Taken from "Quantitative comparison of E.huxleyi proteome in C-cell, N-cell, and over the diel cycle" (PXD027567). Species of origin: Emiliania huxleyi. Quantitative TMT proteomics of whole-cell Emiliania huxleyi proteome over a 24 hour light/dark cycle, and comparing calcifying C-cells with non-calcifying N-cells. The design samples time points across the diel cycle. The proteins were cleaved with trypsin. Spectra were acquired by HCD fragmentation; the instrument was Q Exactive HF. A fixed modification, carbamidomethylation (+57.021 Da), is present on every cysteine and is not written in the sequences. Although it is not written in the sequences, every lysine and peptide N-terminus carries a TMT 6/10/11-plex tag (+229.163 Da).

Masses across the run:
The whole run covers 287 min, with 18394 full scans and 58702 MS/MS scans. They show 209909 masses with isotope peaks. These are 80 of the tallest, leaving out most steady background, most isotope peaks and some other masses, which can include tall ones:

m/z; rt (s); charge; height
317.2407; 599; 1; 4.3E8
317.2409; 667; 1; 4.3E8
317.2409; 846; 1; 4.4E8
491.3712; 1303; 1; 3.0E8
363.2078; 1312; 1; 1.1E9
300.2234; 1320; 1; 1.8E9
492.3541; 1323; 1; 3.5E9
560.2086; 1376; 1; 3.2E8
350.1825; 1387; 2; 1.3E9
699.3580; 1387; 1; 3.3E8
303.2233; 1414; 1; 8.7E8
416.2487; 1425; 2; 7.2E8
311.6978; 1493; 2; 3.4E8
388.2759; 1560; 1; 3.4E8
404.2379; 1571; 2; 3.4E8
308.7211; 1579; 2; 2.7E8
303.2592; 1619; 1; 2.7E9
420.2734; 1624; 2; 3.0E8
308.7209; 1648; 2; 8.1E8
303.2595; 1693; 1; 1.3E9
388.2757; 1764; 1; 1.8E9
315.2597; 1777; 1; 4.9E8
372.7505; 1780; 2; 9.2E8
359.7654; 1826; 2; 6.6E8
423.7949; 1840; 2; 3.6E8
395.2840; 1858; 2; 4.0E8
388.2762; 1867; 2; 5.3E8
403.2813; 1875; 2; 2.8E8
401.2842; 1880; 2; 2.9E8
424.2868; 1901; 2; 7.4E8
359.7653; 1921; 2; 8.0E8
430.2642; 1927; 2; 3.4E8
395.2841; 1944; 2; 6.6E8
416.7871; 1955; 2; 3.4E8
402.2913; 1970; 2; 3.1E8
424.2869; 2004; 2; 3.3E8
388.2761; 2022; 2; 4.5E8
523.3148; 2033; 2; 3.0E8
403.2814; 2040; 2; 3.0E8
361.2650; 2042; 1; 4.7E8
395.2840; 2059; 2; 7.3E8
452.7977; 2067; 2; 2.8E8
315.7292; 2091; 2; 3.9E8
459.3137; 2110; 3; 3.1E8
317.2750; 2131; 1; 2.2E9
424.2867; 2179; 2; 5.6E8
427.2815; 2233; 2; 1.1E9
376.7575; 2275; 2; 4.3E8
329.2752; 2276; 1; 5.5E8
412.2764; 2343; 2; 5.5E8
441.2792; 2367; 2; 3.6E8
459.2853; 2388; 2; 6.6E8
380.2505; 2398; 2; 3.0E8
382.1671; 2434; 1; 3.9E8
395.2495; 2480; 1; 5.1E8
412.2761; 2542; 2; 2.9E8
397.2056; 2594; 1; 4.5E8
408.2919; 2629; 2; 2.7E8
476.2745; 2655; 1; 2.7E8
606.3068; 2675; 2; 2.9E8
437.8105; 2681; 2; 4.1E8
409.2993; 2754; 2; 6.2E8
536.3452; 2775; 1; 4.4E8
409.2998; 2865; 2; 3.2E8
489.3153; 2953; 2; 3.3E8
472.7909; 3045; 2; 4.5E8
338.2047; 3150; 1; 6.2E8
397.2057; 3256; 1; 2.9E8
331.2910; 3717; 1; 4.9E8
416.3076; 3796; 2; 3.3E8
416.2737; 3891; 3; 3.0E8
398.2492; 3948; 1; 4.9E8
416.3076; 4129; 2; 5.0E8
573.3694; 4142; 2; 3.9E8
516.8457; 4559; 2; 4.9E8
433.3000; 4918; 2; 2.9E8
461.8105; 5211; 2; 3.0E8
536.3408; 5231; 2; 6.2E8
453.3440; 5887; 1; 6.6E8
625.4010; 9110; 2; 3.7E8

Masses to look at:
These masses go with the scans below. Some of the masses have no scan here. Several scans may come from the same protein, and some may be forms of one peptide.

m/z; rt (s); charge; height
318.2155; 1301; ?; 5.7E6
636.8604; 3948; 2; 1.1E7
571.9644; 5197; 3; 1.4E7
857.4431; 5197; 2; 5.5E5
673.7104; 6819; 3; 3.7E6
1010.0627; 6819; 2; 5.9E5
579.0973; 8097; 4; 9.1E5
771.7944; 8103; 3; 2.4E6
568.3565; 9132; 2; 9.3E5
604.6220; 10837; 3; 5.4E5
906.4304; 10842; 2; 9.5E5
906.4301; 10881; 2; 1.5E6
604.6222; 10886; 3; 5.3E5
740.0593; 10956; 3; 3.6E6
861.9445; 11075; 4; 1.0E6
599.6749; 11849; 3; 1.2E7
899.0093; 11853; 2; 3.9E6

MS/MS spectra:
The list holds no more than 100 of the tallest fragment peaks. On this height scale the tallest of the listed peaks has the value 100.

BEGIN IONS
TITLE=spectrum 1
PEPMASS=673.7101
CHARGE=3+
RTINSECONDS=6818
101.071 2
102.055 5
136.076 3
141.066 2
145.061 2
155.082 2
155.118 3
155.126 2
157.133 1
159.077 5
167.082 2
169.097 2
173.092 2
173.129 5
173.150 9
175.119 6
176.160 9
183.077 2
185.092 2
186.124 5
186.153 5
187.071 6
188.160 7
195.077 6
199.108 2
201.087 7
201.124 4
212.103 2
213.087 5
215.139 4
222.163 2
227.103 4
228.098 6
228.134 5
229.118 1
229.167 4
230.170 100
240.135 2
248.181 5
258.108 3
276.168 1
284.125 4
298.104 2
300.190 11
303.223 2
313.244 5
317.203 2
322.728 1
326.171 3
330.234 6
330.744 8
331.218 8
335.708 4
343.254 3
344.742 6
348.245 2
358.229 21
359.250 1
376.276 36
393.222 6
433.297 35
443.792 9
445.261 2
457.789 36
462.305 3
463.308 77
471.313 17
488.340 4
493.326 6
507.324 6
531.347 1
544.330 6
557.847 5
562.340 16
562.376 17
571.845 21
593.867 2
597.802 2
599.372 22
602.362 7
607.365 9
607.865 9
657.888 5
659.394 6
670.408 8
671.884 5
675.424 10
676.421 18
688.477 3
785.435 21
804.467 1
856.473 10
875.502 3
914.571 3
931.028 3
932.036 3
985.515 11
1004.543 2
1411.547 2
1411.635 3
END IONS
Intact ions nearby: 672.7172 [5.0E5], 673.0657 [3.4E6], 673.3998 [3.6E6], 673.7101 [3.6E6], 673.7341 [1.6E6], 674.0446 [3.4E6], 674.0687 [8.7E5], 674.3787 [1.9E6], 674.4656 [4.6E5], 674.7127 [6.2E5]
Candidates, best first: {"QIQADAETGSINVSK": "99%"}
Identified fragments: 376.276 (y1), 463.308 (y2), 562.376 (y3), 676.421 (y4), 358.229 (b1), 471.313 (b2), 599.372 (b3), 670.408 (b4), 785.435 (b5), 856.473 (b6), 985.515 (b7), 359.250 (y1-NH3), 659.394 (y4-NH3), 330.234 (a1), 258.108 (int(ADA)), 101.071 (imm. Q), 102.055 (imm. E), 230.170 (cleaved tag)

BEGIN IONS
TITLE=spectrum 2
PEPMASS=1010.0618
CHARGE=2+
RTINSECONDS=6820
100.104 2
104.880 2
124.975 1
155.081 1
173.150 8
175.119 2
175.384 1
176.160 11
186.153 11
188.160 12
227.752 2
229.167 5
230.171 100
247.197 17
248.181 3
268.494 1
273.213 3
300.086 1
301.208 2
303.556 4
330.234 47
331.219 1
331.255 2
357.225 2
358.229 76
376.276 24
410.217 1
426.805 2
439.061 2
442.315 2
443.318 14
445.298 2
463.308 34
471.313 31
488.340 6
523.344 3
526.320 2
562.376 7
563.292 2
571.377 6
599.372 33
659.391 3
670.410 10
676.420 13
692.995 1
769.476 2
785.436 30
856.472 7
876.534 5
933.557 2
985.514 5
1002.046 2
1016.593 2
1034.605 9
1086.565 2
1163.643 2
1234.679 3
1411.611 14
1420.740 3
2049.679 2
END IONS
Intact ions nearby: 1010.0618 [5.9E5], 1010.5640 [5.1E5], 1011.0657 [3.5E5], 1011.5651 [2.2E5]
Same neutral mass as scan 1, in a different charge state and at about the same time. The peaks in common include that scan's b4, b5, b6, b7, y1, y2, y3 and y4.
Candidates, best first: {"QIQADAETGSINVSK": "99%"}
Identified fragments: 376.276 (y1), 463.308 (y2), 562.376 (y3), 676.420 (y4), 876.534 (y6), 933.557 (y7), 1034.605 (y8), 1163.643 (y9), 1234.679 (y10), 1420.740 (y12), 358.229 (b1), 471.313 (b2), 599.372 (b3), 670.410 (b4), 785.436 (b5), 856.472 (b6), 985.514 (b7), 1086.565 (b8), 445.298 (y2-H2O), 659.391 (y4-NH3), 1016.593 (y8-H2O), 330.234 (a1), 443.318 (a2), 571.377 (a3), 230.171 (cleaved tag)

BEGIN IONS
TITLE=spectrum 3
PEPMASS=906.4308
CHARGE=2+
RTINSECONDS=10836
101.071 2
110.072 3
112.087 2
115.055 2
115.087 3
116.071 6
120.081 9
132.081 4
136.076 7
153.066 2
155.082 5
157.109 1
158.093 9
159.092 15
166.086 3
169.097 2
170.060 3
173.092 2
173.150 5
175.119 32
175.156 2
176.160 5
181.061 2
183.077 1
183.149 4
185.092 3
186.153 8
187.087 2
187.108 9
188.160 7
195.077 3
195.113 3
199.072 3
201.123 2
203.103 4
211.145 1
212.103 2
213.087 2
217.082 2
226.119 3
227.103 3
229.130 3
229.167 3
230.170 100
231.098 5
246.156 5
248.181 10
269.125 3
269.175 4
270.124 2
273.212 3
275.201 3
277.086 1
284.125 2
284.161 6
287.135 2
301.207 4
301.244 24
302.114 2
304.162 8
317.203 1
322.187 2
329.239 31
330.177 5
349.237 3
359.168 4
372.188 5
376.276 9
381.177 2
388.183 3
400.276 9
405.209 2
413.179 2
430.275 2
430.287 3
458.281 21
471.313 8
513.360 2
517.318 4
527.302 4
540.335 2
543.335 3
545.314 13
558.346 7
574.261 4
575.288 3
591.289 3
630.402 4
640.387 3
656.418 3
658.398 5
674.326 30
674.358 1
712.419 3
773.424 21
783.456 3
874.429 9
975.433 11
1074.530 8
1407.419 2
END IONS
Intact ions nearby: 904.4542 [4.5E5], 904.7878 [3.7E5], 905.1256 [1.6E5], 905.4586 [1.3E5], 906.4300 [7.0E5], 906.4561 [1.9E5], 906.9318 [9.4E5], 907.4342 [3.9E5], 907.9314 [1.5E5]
Candidates, best first: {"VESIDWDM(+15.99)WTER": "99%"}
Identified fragments: 175.119 (y1), 304.162 (y2), 405.209 (y3), 591.289 (y4), 329.239 (b1), 458.281 (b2), 545.314 (b3), 658.398 (b4), 773.424 (b5), 1074.530 (b7), 157.109 (y1-H2O), 158.093 (y1-NH3), 287.135 (y2-NH3), 388.183 (y3-NH3), 574.261 (y4-NH3), 674.326 (y5-CH4SO), 975.433 (y7-CH4SO), 527.302 (b3-H2O), 640.387 (b4-H2O), 301.244 (a1), 430.287 (a2), 517.318 (a3), 630.402 (a4), 874.429 (precursor-CH4SO^2+), 112.087 (imm. R-NH3), 159.092 (imm. W), 230.170 (cleaved tag)

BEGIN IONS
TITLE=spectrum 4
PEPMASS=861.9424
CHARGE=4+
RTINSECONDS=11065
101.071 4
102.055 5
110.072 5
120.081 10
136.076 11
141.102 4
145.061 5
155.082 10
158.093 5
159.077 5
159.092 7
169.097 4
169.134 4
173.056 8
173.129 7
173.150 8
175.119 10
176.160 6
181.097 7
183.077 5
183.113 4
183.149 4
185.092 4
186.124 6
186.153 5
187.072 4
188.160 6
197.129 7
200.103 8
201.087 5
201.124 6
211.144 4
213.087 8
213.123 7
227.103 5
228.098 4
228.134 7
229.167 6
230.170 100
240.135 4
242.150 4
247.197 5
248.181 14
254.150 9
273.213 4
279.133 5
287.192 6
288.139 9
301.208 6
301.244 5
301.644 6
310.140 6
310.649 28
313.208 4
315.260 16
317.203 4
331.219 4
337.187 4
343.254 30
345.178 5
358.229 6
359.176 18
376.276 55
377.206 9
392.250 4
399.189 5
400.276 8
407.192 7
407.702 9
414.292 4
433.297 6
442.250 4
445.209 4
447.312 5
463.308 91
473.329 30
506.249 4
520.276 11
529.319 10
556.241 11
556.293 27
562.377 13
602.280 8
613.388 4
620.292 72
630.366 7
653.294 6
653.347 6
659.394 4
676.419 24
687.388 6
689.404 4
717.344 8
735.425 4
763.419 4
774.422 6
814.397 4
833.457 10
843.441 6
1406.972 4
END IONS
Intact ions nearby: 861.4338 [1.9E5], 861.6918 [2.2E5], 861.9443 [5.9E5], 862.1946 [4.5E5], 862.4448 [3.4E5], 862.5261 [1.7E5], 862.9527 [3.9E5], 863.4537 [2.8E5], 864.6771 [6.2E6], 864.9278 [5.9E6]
Candidates, best first: {"M(+15.99)ENPPPPPDYTVAQIQADAETGSINVSK as its M+1 isotope": "90%"}
Identified fragments: 376.276 (y1), 463.308 (y2), 562.377 (y3), 676.419 (y4), 377.206 (b1), 506.249 (b2), 620.292 (b3), 717.344 (b4), 814.397 (b5), 659.394 (y4-NH3), 442.250 (b2-CH4SO), 556.293 (b3-CH4SO), 602.280 (b3-H2O), 653.347 (b4-CH4SO), 310.140 (int(PPD)), 407.192 (int(PPPD)), 101.071 (imm. Q), 102.055 (imm. E), 136.076 (imm. Y), 230.170 (cleaved tag)

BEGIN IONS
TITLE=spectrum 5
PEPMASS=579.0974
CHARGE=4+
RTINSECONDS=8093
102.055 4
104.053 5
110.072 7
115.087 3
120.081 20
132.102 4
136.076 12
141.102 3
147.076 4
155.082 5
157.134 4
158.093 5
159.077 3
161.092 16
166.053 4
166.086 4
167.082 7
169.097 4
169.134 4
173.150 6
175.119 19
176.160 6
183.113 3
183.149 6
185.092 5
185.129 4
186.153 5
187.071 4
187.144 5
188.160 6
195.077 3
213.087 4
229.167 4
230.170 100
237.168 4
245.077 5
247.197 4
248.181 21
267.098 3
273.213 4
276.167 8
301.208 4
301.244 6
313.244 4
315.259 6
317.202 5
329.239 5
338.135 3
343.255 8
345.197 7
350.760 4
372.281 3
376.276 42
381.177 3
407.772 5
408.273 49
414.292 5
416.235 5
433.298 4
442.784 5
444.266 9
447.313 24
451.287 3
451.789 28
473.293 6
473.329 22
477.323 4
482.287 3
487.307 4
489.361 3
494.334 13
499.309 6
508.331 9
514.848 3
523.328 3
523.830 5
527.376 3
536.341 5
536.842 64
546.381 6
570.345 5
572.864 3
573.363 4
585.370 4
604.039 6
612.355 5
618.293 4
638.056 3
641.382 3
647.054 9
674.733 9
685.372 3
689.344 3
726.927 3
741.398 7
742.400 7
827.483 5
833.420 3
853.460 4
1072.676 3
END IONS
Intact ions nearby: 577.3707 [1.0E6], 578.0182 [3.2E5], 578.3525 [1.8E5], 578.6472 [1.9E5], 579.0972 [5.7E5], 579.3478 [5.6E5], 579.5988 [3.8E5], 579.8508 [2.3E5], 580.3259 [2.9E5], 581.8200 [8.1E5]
Candidates, best first: {"IKDSIGPPADKETIAA": "99%"}
Identified fragments: 161.092 (y2), 343.255 (b1), 350.760 (b2^2+), 408.273 (b3^2+), 451.789 (b4^2+), 508.331 (b5^2+), 1072.676 (b6), 536.842 (b6^2+), 585.370 (b7^2+), 726.927 (b10^2+), 604.039 (b11^3+), 647.054 (b12^3+), 442.784 (b4-H2O^2+), 315.259 (a1), 381.177 (int(PPAD)), 641.382 (int(PADK)), 102.055 (imm. E), 230.170 (cleaved tag)

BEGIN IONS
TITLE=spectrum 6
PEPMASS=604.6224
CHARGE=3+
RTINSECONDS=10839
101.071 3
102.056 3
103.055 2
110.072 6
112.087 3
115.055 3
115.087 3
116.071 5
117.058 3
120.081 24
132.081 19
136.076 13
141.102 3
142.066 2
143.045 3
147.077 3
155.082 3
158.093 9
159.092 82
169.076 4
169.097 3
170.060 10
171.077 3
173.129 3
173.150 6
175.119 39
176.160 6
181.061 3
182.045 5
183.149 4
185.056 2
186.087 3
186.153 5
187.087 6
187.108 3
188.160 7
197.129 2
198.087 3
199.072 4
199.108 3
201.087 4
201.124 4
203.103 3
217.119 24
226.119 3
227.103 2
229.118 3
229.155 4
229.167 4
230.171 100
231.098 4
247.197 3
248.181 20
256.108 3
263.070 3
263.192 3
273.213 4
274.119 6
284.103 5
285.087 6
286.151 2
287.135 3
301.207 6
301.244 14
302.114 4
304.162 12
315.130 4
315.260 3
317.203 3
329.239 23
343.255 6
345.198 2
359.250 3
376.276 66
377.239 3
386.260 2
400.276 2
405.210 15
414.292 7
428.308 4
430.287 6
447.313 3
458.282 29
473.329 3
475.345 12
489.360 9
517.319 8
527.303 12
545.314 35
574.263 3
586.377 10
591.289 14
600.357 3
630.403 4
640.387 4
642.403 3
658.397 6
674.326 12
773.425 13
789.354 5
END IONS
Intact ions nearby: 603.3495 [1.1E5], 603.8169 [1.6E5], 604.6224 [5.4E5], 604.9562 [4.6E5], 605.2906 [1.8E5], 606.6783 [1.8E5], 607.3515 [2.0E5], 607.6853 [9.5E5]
The same neutral mass as scan 3, at another charge and at about the same time. Recurring here: scan 3's b2, b3, b4, b5, y1, y2, y3 and y4.
Candidates, best first: {"VESIDWDM(+15.99)WTER": "99%"}
Identified fragments: 175.119 (y1), 304.162 (y2), 405.210 (y3), 591.289 (y4), 329.239 (b1), 458.282 (b2), 545.314 (b3), 658.397 (b4), 773.425 (b5), 158.093 (y1-NH3), 286.151 (y2-H2O), 287.135 (y2-NH3), 574.263 (y4-NH3), 674.326 (y5-CH4SO), 789.354 (y6-CH4SO), 527.303 (b3-H2O), 640.387 (b4-H2O), 301.244 (a1), 430.287 (a2), 517.319 (a3), 630.403 (a4), 102.056 (imm. E), 112.087 (imm. R-NH3), 159.092 (imm. W), 230.171 (cleaved tag)

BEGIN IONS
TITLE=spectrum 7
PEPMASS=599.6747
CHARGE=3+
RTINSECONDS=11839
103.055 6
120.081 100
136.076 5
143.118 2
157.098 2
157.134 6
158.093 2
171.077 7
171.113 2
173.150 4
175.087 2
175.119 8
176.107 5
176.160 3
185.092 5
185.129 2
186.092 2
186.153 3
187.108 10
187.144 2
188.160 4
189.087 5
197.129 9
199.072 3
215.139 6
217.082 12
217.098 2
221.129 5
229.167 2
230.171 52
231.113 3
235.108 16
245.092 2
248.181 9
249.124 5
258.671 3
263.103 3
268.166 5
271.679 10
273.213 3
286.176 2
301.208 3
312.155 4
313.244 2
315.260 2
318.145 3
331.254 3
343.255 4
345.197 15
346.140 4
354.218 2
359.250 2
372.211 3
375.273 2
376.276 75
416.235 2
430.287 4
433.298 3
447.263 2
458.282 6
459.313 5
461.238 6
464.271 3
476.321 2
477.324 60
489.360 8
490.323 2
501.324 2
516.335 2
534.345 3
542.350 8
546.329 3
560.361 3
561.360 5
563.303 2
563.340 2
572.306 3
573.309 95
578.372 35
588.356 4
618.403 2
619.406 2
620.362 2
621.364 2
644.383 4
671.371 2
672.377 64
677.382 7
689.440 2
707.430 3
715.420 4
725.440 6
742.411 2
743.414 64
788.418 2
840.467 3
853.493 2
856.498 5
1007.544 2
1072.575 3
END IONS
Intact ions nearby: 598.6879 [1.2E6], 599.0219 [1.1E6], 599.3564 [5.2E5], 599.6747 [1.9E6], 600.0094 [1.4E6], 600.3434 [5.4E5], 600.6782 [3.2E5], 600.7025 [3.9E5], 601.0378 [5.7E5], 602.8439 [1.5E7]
Candidates, best first: {"DLDVAITDFTTK": "99%"}
Identified fragments: 376.276 (y1), 477.324 (y2), 578.372 (y3), 725.440 (y4), 840.467 (y5), 345.197 (b1), 458.282 (b2), 573.309 (b3), 672.377 (b4), 743.414 (b5), 856.498 (b6), 1072.575 (b8), 359.250 (y1-NH3), 459.313 (y2-H2O), 560.361 (y3-H2O), 707.430 (y4-H2O), 354.218 (y4-H2O^2+), 430.287 (a2), 644.383 (a4), 715.420 (a5), 143.118 (int(VA-CO)), 157.134 (int(AI-CO)), 171.113 (int(VA)), 185.129 (int(AI)), 187.144 (int(IT-CO)), 189.087 (int(TD-CO)), 197.129 (int(IT-H2O)), 199.072 (int(TD-H2O)), 215.139 (int(IT)), 217.082 (int(TD)), 221.129 (int(FT-CO)), 231.113 (int(FT-H2O)), 235.108 (int(DF-CO)), 249.124 (int(FT)), 263.103 (int(DF)), 268.166 (int(AIT-H2O)), 286.176 (int(AIT)), 120.081 (imm. F), 230.171 (cleaved tag)

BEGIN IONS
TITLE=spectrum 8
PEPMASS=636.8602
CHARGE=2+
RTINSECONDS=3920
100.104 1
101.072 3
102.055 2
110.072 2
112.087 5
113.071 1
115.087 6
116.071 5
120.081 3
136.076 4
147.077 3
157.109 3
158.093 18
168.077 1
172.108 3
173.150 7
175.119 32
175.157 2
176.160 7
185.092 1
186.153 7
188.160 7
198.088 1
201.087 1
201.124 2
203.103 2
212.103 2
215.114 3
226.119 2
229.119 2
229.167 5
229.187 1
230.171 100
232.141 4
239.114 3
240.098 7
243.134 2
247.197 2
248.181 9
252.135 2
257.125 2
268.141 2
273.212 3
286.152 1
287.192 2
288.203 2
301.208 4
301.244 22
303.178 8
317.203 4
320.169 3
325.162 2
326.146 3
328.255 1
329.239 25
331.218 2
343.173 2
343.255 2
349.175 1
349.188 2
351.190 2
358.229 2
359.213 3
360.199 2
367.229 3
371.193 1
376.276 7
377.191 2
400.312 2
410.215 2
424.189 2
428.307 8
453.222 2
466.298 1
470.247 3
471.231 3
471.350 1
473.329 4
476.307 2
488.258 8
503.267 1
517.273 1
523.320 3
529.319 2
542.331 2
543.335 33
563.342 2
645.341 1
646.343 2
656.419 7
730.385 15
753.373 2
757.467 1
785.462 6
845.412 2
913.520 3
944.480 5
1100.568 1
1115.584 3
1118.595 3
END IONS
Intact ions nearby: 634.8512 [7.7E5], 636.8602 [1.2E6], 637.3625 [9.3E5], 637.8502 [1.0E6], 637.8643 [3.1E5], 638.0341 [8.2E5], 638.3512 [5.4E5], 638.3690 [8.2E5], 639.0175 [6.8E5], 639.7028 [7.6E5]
Candidates, best first: {"VVDLEQQGR": "99%"}
Identified fragments: 175.119 (y1), 232.141 (y2), 360.199 (y3), 488.258 (y4), 730.385 (y6), 845.412 (y7), 944.480 (y8), 329.239 (b1), 428.307 (b2), 543.335 (b3), 656.419 (b4), 785.462 (b5), 913.520 (b6), 157.109 (y1-H2O), 158.093 (y1-NH3), 215.114 (y2-NH3), 343.173 (y3-NH3), 470.247 (y4-H2O), 471.231 (y4-NH3), 301.244 (a1), 400.312 (a2), 757.467 (a5), 371.193 (int(LEQ)), 101.072 (imm. Q), 102.055 (imm. E), 112.087 (imm. R-NH3), 230.171 (cleaved tag)

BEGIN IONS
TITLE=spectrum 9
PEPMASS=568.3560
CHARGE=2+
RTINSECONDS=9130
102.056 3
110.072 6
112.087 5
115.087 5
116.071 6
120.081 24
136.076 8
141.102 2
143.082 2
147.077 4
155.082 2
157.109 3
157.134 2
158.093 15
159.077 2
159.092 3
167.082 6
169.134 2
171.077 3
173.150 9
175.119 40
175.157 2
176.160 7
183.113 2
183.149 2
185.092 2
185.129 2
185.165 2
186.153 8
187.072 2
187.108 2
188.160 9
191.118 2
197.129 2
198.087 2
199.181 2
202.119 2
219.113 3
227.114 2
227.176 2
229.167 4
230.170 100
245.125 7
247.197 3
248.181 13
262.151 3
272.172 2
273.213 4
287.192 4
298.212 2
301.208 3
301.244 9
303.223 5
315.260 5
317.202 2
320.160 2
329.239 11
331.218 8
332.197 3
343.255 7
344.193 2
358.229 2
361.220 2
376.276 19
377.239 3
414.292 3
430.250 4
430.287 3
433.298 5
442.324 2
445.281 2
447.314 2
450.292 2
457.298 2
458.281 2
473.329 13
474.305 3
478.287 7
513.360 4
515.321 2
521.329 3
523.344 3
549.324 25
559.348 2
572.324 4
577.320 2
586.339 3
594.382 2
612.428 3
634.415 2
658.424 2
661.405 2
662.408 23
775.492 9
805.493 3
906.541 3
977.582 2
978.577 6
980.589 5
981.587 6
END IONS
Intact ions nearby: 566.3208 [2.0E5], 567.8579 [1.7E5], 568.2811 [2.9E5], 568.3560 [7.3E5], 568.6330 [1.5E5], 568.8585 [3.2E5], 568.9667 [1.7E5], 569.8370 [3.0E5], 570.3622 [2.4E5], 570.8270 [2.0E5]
Candidates, best first: {"TFALLVSR": "99%"}
Identified fragments: 175.119 (y1), 262.151 (y2), 361.220 (y3), 474.305 (y4), 658.424 (y6), 805.493 (y7), 331.218 (b1), 478.287 (b2), 549.324 (b3), 662.408 (b4), 775.492 (b5), 157.109 (y1-H2O), 158.093 (y1-NH3), 245.125 (y2-NH3), 344.193 (y3-NH3), 303.223 (a1), 450.292 (a2), 521.329 (a3), 634.415 (a4), 559.348 (precursor-H2O^2+), 298.212 (int(ALL)), 332.197 (int(FAL)), 445.281 (int(FALL)), 112.087 (imm. R-NH3), 120.081 (imm. F), 230.170 (cleaved tag)

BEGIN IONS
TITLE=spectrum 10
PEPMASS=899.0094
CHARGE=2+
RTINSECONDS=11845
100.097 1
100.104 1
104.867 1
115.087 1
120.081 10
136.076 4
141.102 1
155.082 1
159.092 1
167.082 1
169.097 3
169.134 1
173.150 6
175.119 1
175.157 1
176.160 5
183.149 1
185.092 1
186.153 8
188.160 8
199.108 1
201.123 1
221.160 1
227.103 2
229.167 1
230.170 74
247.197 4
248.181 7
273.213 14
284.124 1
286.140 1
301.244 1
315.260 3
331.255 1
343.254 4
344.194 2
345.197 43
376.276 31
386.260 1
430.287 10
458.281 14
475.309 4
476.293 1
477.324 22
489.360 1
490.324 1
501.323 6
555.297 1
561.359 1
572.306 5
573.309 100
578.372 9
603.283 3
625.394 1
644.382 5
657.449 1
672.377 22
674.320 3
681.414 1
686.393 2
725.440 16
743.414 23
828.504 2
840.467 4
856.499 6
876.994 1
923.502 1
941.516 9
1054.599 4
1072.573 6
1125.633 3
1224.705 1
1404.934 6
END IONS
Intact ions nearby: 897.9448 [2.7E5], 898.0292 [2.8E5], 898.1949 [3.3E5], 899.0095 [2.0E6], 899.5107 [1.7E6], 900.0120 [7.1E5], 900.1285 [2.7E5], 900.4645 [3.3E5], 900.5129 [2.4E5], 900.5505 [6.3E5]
The same neutral mass as scan 7, at another charge and at about the same time. Recurring here: scan 7's b5, b6, b8, y1, y2, y3, y4 and y5.
Candidates, best first: {"DLDVAITDFTTK": "99%"}
Identified fragments: 376.276 (y1), 477.324 (y2), 578.372 (y3), 725.440 (y4), 840.467 (y5), 941.516 (y6), 1054.599 (y7), 1125.633 (y8), 1224.705 (y9), 345.197 (b1), 458.281 (b2), 573.309 (b3), 672.377 (b4), 743.414 (b5), 856.499 (b6), 1072.573 (b8), 923.502 (y6-H2O), 555.297 (b3-H2O), 430.287 (a2), 644.382 (a4), 828.504 (a6), 286.140 (int(DVA)), 120.081 (imm. F), 230.170 (cleaved tag)

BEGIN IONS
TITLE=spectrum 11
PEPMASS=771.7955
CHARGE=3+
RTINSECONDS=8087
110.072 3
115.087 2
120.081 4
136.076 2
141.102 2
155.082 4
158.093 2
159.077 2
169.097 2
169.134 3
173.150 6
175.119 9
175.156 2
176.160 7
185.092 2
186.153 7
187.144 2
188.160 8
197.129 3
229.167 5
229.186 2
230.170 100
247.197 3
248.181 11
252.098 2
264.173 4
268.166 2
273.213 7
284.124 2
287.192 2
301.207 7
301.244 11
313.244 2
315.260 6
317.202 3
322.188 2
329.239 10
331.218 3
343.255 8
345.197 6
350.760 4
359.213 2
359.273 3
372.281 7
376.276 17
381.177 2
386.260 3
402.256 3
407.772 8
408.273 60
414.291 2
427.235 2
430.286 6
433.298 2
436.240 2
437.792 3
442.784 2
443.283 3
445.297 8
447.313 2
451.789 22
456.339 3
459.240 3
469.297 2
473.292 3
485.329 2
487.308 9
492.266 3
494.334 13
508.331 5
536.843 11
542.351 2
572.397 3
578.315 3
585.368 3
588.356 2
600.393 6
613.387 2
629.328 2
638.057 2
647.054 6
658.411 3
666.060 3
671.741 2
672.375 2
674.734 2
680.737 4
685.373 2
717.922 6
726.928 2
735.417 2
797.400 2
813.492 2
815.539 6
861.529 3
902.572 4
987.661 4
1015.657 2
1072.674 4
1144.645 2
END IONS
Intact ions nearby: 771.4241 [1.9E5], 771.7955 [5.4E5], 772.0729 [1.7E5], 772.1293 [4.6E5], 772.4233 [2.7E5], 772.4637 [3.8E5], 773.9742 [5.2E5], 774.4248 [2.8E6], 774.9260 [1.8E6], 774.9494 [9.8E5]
The same neutral mass as scan 5, in a different charge state and at about the same time. The peaks in common include scan 5's b2^2+, b3^2+, b4^2+, b5^2+, b6, b6^2+, b7^2+ and b10^2+.
Candidates, best first: {"IKDSIGPPADKETIAA": "99%"}
Identified fragments: 861.529 (y6), 1144.645 (y9), 343.255 (b1), 350.760 (b2^2+), 815.539 (b3), 408.273 (b3^2+), 902.572 (b4), 451.789 (b4^2+), 1015.657 (b5), 508.331 (b5^2+), 1072.674 (b6), 536.843 (b6^2+), 585.368 (b7^2+), 726.928 (b10^2+), 442.784 (b4-H2O^2+), 717.922 (b10-H2O^2+), 315.260 (a1), 987.661 (a5), 268.166 (int(IGP)), 284.124 (int(PAD)), 381.177 (int(PPAD)), 588.356 (int(KET)), 230.170 (cleaved tag)

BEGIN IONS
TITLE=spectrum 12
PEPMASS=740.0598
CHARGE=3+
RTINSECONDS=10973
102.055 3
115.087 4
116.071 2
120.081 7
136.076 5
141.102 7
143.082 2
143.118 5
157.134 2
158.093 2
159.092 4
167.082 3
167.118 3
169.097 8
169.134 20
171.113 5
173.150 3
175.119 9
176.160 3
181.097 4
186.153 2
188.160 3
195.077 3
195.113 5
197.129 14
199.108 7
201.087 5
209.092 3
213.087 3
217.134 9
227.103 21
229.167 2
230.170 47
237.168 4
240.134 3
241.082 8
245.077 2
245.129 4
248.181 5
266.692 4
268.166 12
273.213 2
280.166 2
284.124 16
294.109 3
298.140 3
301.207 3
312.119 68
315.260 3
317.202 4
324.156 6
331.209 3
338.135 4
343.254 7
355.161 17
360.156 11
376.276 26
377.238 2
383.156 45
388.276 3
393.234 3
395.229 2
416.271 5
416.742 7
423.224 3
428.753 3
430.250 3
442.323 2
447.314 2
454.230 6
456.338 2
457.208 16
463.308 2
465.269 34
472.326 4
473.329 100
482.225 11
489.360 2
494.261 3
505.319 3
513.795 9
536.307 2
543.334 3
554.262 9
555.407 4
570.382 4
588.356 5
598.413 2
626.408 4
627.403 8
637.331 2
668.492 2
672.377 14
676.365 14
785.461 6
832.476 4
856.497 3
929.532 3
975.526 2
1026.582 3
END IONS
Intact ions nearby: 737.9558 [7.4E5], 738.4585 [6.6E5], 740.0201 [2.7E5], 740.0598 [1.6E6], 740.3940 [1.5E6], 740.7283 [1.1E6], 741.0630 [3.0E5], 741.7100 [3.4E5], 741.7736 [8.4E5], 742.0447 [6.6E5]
Candidates, best first: {"AELELAAADEPAAVAVYER as its M+1 isotope": "65%", "something else": "35%"}
Identified fragments: 175.119 (y1), 637.331 (y5), 975.526 (y9), 301.207 (b1), 430.250 (b2), 543.334 (b3), 672.377 (b4), 785.461 (b5), 856.497 (b6), 158.093 (y1-NH3), 273.213 (a1), 102.055 (imm. E), 136.076 (imm. Y), 230.170 (cleaved tag)

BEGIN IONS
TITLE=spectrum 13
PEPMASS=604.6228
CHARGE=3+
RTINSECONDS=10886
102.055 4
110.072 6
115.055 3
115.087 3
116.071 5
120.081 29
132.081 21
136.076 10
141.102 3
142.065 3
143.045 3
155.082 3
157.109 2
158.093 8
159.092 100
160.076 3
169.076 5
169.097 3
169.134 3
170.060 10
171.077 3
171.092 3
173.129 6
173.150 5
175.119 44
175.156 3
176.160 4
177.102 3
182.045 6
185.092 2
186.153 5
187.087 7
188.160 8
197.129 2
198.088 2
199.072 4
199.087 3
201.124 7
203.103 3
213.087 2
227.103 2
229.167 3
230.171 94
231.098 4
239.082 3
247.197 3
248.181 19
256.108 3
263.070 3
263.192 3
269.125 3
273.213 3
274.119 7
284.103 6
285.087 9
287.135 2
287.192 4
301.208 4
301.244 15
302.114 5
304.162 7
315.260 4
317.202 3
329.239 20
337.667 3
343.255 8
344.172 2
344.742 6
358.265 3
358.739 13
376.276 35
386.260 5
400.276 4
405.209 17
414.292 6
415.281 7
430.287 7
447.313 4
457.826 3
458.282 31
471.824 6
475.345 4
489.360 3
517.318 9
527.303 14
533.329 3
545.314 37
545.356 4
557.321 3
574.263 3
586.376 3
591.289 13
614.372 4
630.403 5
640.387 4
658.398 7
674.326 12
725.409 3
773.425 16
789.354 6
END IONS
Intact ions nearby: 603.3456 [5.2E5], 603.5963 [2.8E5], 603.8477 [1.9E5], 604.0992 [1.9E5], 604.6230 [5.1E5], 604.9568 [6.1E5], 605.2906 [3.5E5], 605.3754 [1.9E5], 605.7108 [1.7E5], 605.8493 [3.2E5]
The same neutral mass as scan 3, at another charge. Recurring here: that scan's b2, b3, b4, b5, y1, y2, y3 and y4.
Candidates, best first: {"VESIDWDM(+15.99)WTER": "99%"}
Identified fragments: 175.119 (y1), 304.162 (y2), 405.209 (y3), 591.289 (y4), 329.239 (b1), 458.282 (b2), 545.314 (b3), 658.398 (b4), 773.425 (b5), 157.109 (y1-H2O), 158.093 (y1-NH3), 287.135 (y2-NH3), 574.263 (y4-NH3), 674.326 (y5-CH4SO), 789.354 (y6-CH4SO), 527.303 (b3-H2O), 640.387 (b4-H2O), 301.244 (a1), 430.287 (a2), 517.318 (a3), 630.403 (a4), 102.055 (imm. E), 159.092 (imm. W), 230.171 (cleaved tag)

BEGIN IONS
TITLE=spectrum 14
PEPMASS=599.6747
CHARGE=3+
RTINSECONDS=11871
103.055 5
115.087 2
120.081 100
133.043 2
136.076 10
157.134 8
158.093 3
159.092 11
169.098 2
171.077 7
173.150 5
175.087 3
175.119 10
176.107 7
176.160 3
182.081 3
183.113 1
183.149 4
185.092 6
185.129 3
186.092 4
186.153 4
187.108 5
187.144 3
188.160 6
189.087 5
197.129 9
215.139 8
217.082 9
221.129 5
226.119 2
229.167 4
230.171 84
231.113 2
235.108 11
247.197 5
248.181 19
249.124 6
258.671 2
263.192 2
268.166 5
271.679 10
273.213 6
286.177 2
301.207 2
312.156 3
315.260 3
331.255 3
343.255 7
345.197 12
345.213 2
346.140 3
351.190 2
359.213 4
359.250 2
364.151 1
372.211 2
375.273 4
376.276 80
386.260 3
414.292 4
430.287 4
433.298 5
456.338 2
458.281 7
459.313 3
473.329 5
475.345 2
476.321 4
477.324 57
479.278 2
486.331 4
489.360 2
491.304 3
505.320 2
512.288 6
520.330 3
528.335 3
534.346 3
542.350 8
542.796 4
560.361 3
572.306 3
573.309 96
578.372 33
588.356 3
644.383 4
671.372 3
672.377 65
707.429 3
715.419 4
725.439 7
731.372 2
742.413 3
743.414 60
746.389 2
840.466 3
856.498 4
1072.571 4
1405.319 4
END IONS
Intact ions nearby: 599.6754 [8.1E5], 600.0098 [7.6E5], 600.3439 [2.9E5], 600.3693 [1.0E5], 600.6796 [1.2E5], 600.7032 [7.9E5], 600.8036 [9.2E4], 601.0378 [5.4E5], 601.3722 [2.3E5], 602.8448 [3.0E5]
Same precursor as scan 7. The peaks in common include that scan's b5, b6, b8, y1, y2, y3, y4 and y5.
Candidates, best first: {"DLDVAITDFTTK": "99%"}
Identified fragments: 376.276 (y1), 477.324 (y2), 578.372 (y3), 725.439 (y4), 840.466 (y5), 345.197 (b1), 458.281 (b2), 573.309 (b3), 672.377 (b4), 743.414 (b5), 856.498 (b6), 1072.571 (b8), 359.250 (y1-NH3), 459.313 (y2-H2O), 560.361 (y3-H2O), 707.429 (y4-H2O), 430.287 (a2), 644.383 (a4), 715.419 (a5), 157.134 (int(AI-CO)), 185.129 (int(AI)), 187.144 (int(IT-CO)), 189.087 (int(TD-CO)), 197.129 (int(IT-H2O)), 215.139 (int(IT)), 217.082 (int(TD)), 221.129 (int(FT-CO)), 231.113 (int(FT-H2O)), 249.124 (int(FT)), 268.166 (int(AIT-H2O)), 286.177 (int(AIT)), 346.140 (int(TDF-H2O)), 364.151 (int(TDF)), 120.081 (imm. F), 230.171 (cleaved tag)

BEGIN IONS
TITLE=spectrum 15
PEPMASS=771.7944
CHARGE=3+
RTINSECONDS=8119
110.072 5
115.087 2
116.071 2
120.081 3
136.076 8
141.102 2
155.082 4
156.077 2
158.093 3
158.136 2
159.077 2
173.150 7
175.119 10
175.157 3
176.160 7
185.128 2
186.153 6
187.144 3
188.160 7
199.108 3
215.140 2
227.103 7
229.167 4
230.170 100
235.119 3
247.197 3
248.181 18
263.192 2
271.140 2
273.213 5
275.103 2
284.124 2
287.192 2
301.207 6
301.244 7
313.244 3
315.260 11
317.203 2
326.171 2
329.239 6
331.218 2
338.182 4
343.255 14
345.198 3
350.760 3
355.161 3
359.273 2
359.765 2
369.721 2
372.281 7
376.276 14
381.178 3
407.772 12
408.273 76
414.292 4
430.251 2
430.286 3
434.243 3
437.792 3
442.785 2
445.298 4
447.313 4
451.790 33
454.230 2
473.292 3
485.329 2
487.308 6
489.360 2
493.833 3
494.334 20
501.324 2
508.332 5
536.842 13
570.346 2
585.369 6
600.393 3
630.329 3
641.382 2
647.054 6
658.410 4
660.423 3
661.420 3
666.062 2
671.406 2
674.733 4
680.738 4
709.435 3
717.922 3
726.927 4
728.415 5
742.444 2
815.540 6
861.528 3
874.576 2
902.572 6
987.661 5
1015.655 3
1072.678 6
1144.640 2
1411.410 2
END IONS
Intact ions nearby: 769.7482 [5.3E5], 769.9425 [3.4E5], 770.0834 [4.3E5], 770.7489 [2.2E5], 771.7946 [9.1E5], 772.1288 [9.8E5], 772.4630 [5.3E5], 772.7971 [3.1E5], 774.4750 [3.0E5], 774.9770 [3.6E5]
Same neutral mass as scan 5, at another charge and at about the same time. Recurring here: scan 5's b2^2+, b3^2+, b4^2+, b5^2+, b6, b6^2+, b7^2+ and b10^2+.
Candidates, best first: {"IKDSIGPPADKETIAA": "99%"}
Identified fragments: 861.528 (y6), 1144.640 (y9), 343.255 (b1), 350.760 (b2^2+), 815.540 (b3), 408.273 (b3^2+), 902.572 (b4), 451.790 (b4^2+), 1015.655 (b5), 508.332 (b5^2+), 1072.678 (b6), 536.842 (b6^2+), 585.369 (b7^2+), 726.927 (b10^2+), 442.785 (b4-H2O^2+), 717.922 (b10-H2O^2+), 315.260 (a1), 874.576 (a4), 987.661 (a5), 284.124 (int(PAD)), 381.178 (int(PPAD)), 641.382 (int(PADK)), 230.170 (cleaved tag)

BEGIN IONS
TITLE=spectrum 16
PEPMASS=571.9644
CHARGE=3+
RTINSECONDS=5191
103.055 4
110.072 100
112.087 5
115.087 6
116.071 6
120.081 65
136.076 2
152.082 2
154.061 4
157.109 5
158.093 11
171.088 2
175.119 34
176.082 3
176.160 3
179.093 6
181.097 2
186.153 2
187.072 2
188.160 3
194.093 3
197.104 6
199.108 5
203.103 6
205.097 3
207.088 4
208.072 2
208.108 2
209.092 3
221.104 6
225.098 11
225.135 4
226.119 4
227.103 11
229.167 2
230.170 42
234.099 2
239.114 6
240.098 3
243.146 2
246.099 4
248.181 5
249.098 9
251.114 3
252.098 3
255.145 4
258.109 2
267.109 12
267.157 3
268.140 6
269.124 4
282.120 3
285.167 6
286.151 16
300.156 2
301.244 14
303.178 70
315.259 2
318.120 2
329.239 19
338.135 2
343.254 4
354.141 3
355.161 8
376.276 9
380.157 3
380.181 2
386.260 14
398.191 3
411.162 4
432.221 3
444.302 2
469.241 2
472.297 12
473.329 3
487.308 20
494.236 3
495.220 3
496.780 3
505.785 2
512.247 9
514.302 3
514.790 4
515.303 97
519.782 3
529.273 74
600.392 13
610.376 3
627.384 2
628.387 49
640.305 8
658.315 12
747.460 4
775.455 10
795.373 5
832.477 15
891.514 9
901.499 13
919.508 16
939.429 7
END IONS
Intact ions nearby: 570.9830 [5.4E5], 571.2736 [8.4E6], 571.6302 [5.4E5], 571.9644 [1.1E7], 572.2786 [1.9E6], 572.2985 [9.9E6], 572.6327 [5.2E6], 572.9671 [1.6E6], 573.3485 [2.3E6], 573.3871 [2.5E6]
Candidates, best first: {"VGEIFGSHEPEQR": "99%"}
Identified fragments: 175.119 (y1), 303.178 (y2), 432.221 (y3), 529.273 (y4), 658.315 (y5), 795.373 (y6), 398.191 (y6^2+), 939.429 (y8), 329.239 (b1), 386.260 (b2), 515.303 (b3), 628.387 (b4), 775.455 (b5), 832.477 (b6), 919.508 (b7), 157.109 (y1-H2O), 158.093 (y1-NH3), 285.167 (y2-H2O), 286.151 (y2-NH3), 512.247 (y4-NH3), 640.305 (y5-H2O), 610.376 (b4-H2O), 901.499 (b7-H2O), 519.782 (b8-H2O^2+), 301.244 (a1), 487.308 (a3), 600.392 (a4), 747.460 (a5), 891.514 (a7), 187.072 (int(GE)), 197.104 (int(SH-CO)), 199.108 (int(EP-CO)), 205.097 (int(FG)), 207.088 (int(SH-H2O)), 209.092 (int(EP-H2O)), 225.098 (int(SH)), 227.103 (int(EP)), 239.114 (int(HE-CO)), 240.098 (int(EQ-H2O)), 249.098 (int(HE-H2O)), 258.109 (int(EQ)), 267.109 (int(HE)), 282.120 (int(GSH)), 300.156 (int(GEI)), 354.141 (int(SHE)), 355.161 (int(PEQ)), 411.162 (int(GSHE)), 110.072 (imm. H), 112.087 (imm. R-NH3), 120.081 (imm. F), 230.170 (cleaved tag)

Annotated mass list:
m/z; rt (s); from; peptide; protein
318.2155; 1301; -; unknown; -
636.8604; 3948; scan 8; VVDLEQQGR; Suppressor of forked domain-containing protein (R1DAL6)
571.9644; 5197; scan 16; VGEIFGSHEPEQR; ATP synthase subunit d, mitochondrial (A0A7S3SNA4)
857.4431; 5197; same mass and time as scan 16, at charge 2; VGEIFGSHEPEQR; ATP synthase subunit d, mitochondrial (A0A7S3SNA4)
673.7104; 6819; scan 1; QIQADAETGSINVSK; ATP synthase subunit d, mitochondrial (A0A7S3SNA4)
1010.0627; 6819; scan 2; QIQADAETGSINVSK; ATP synthase subunit d, mitochondrial (A0A7S3SNA4)
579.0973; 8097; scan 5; IKDSIGPPADKETIAA; a variant or close relative of ATP synthase subunit d, mitochondrial (A0A7S3SNA4)
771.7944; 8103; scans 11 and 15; IKDSIGPPADKETIAA; a variant or close relative of ATP synthase subunit d, mitochondrial (A0A7S3SNA4)
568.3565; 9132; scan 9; TFALLVSR; Suppressor of forked domain-containing protein (R1DAL6)
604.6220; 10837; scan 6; VESIDWDM(+15.99)WTER; ATP synthase subunit d, mitochondrial (A0A7S3SNA4)
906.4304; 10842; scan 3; VESIDWDM(+15.99)WTER; ATP synthase subunit d, mitochondrial (A0A7S3SNA4)
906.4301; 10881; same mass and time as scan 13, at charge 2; VESIDWDM(+15.99)WTER; ATP synthase subunit d, mitochondrial (A0A7S3SNA4)
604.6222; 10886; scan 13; VESIDWDM(+15.99)WTER; ATP synthase subunit d, mitochondrial (A0A7S3SNA4)
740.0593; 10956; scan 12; AELELAAADEPAAVAVYER as its M+1 isotope (uncertain); Suppressor of forked domain-containing protein (R1DAL6), if the peptide is right
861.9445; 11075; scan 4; M(+15.99)ENPPPPPDYTVAQIQADAETGSINVSK as its M+1 isotope; ATP synthase subunit d, mitochondrial (A0A7S3SNA4)
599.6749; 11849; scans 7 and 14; DLDVAITDFTTK; ATP synthase subunit d, mitochondrial (A0A7S3SNA4)
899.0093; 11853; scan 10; DLDVAITDFTTK; ATP synthase subunit d, mitochondrial (A0A7S3SNA4)

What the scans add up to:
- Scans 1, 2, 3, 4, 5, 6, 7, 10, 11, 13, 14, 15 and 16: 6 peptides of ATP synthase subunit d, mitochondrial (EHUX00137_LOCUS23040, A0A7S3SNA4) or of its close relatives.
- Scans 8 and 9: 2 peptides of Suppressor of forked domain-containing protein (EMIHUDRAFT_231147, R1DAL6). These scans cover residues 2-18 of its 115 residues. Scan 12 may belong here too.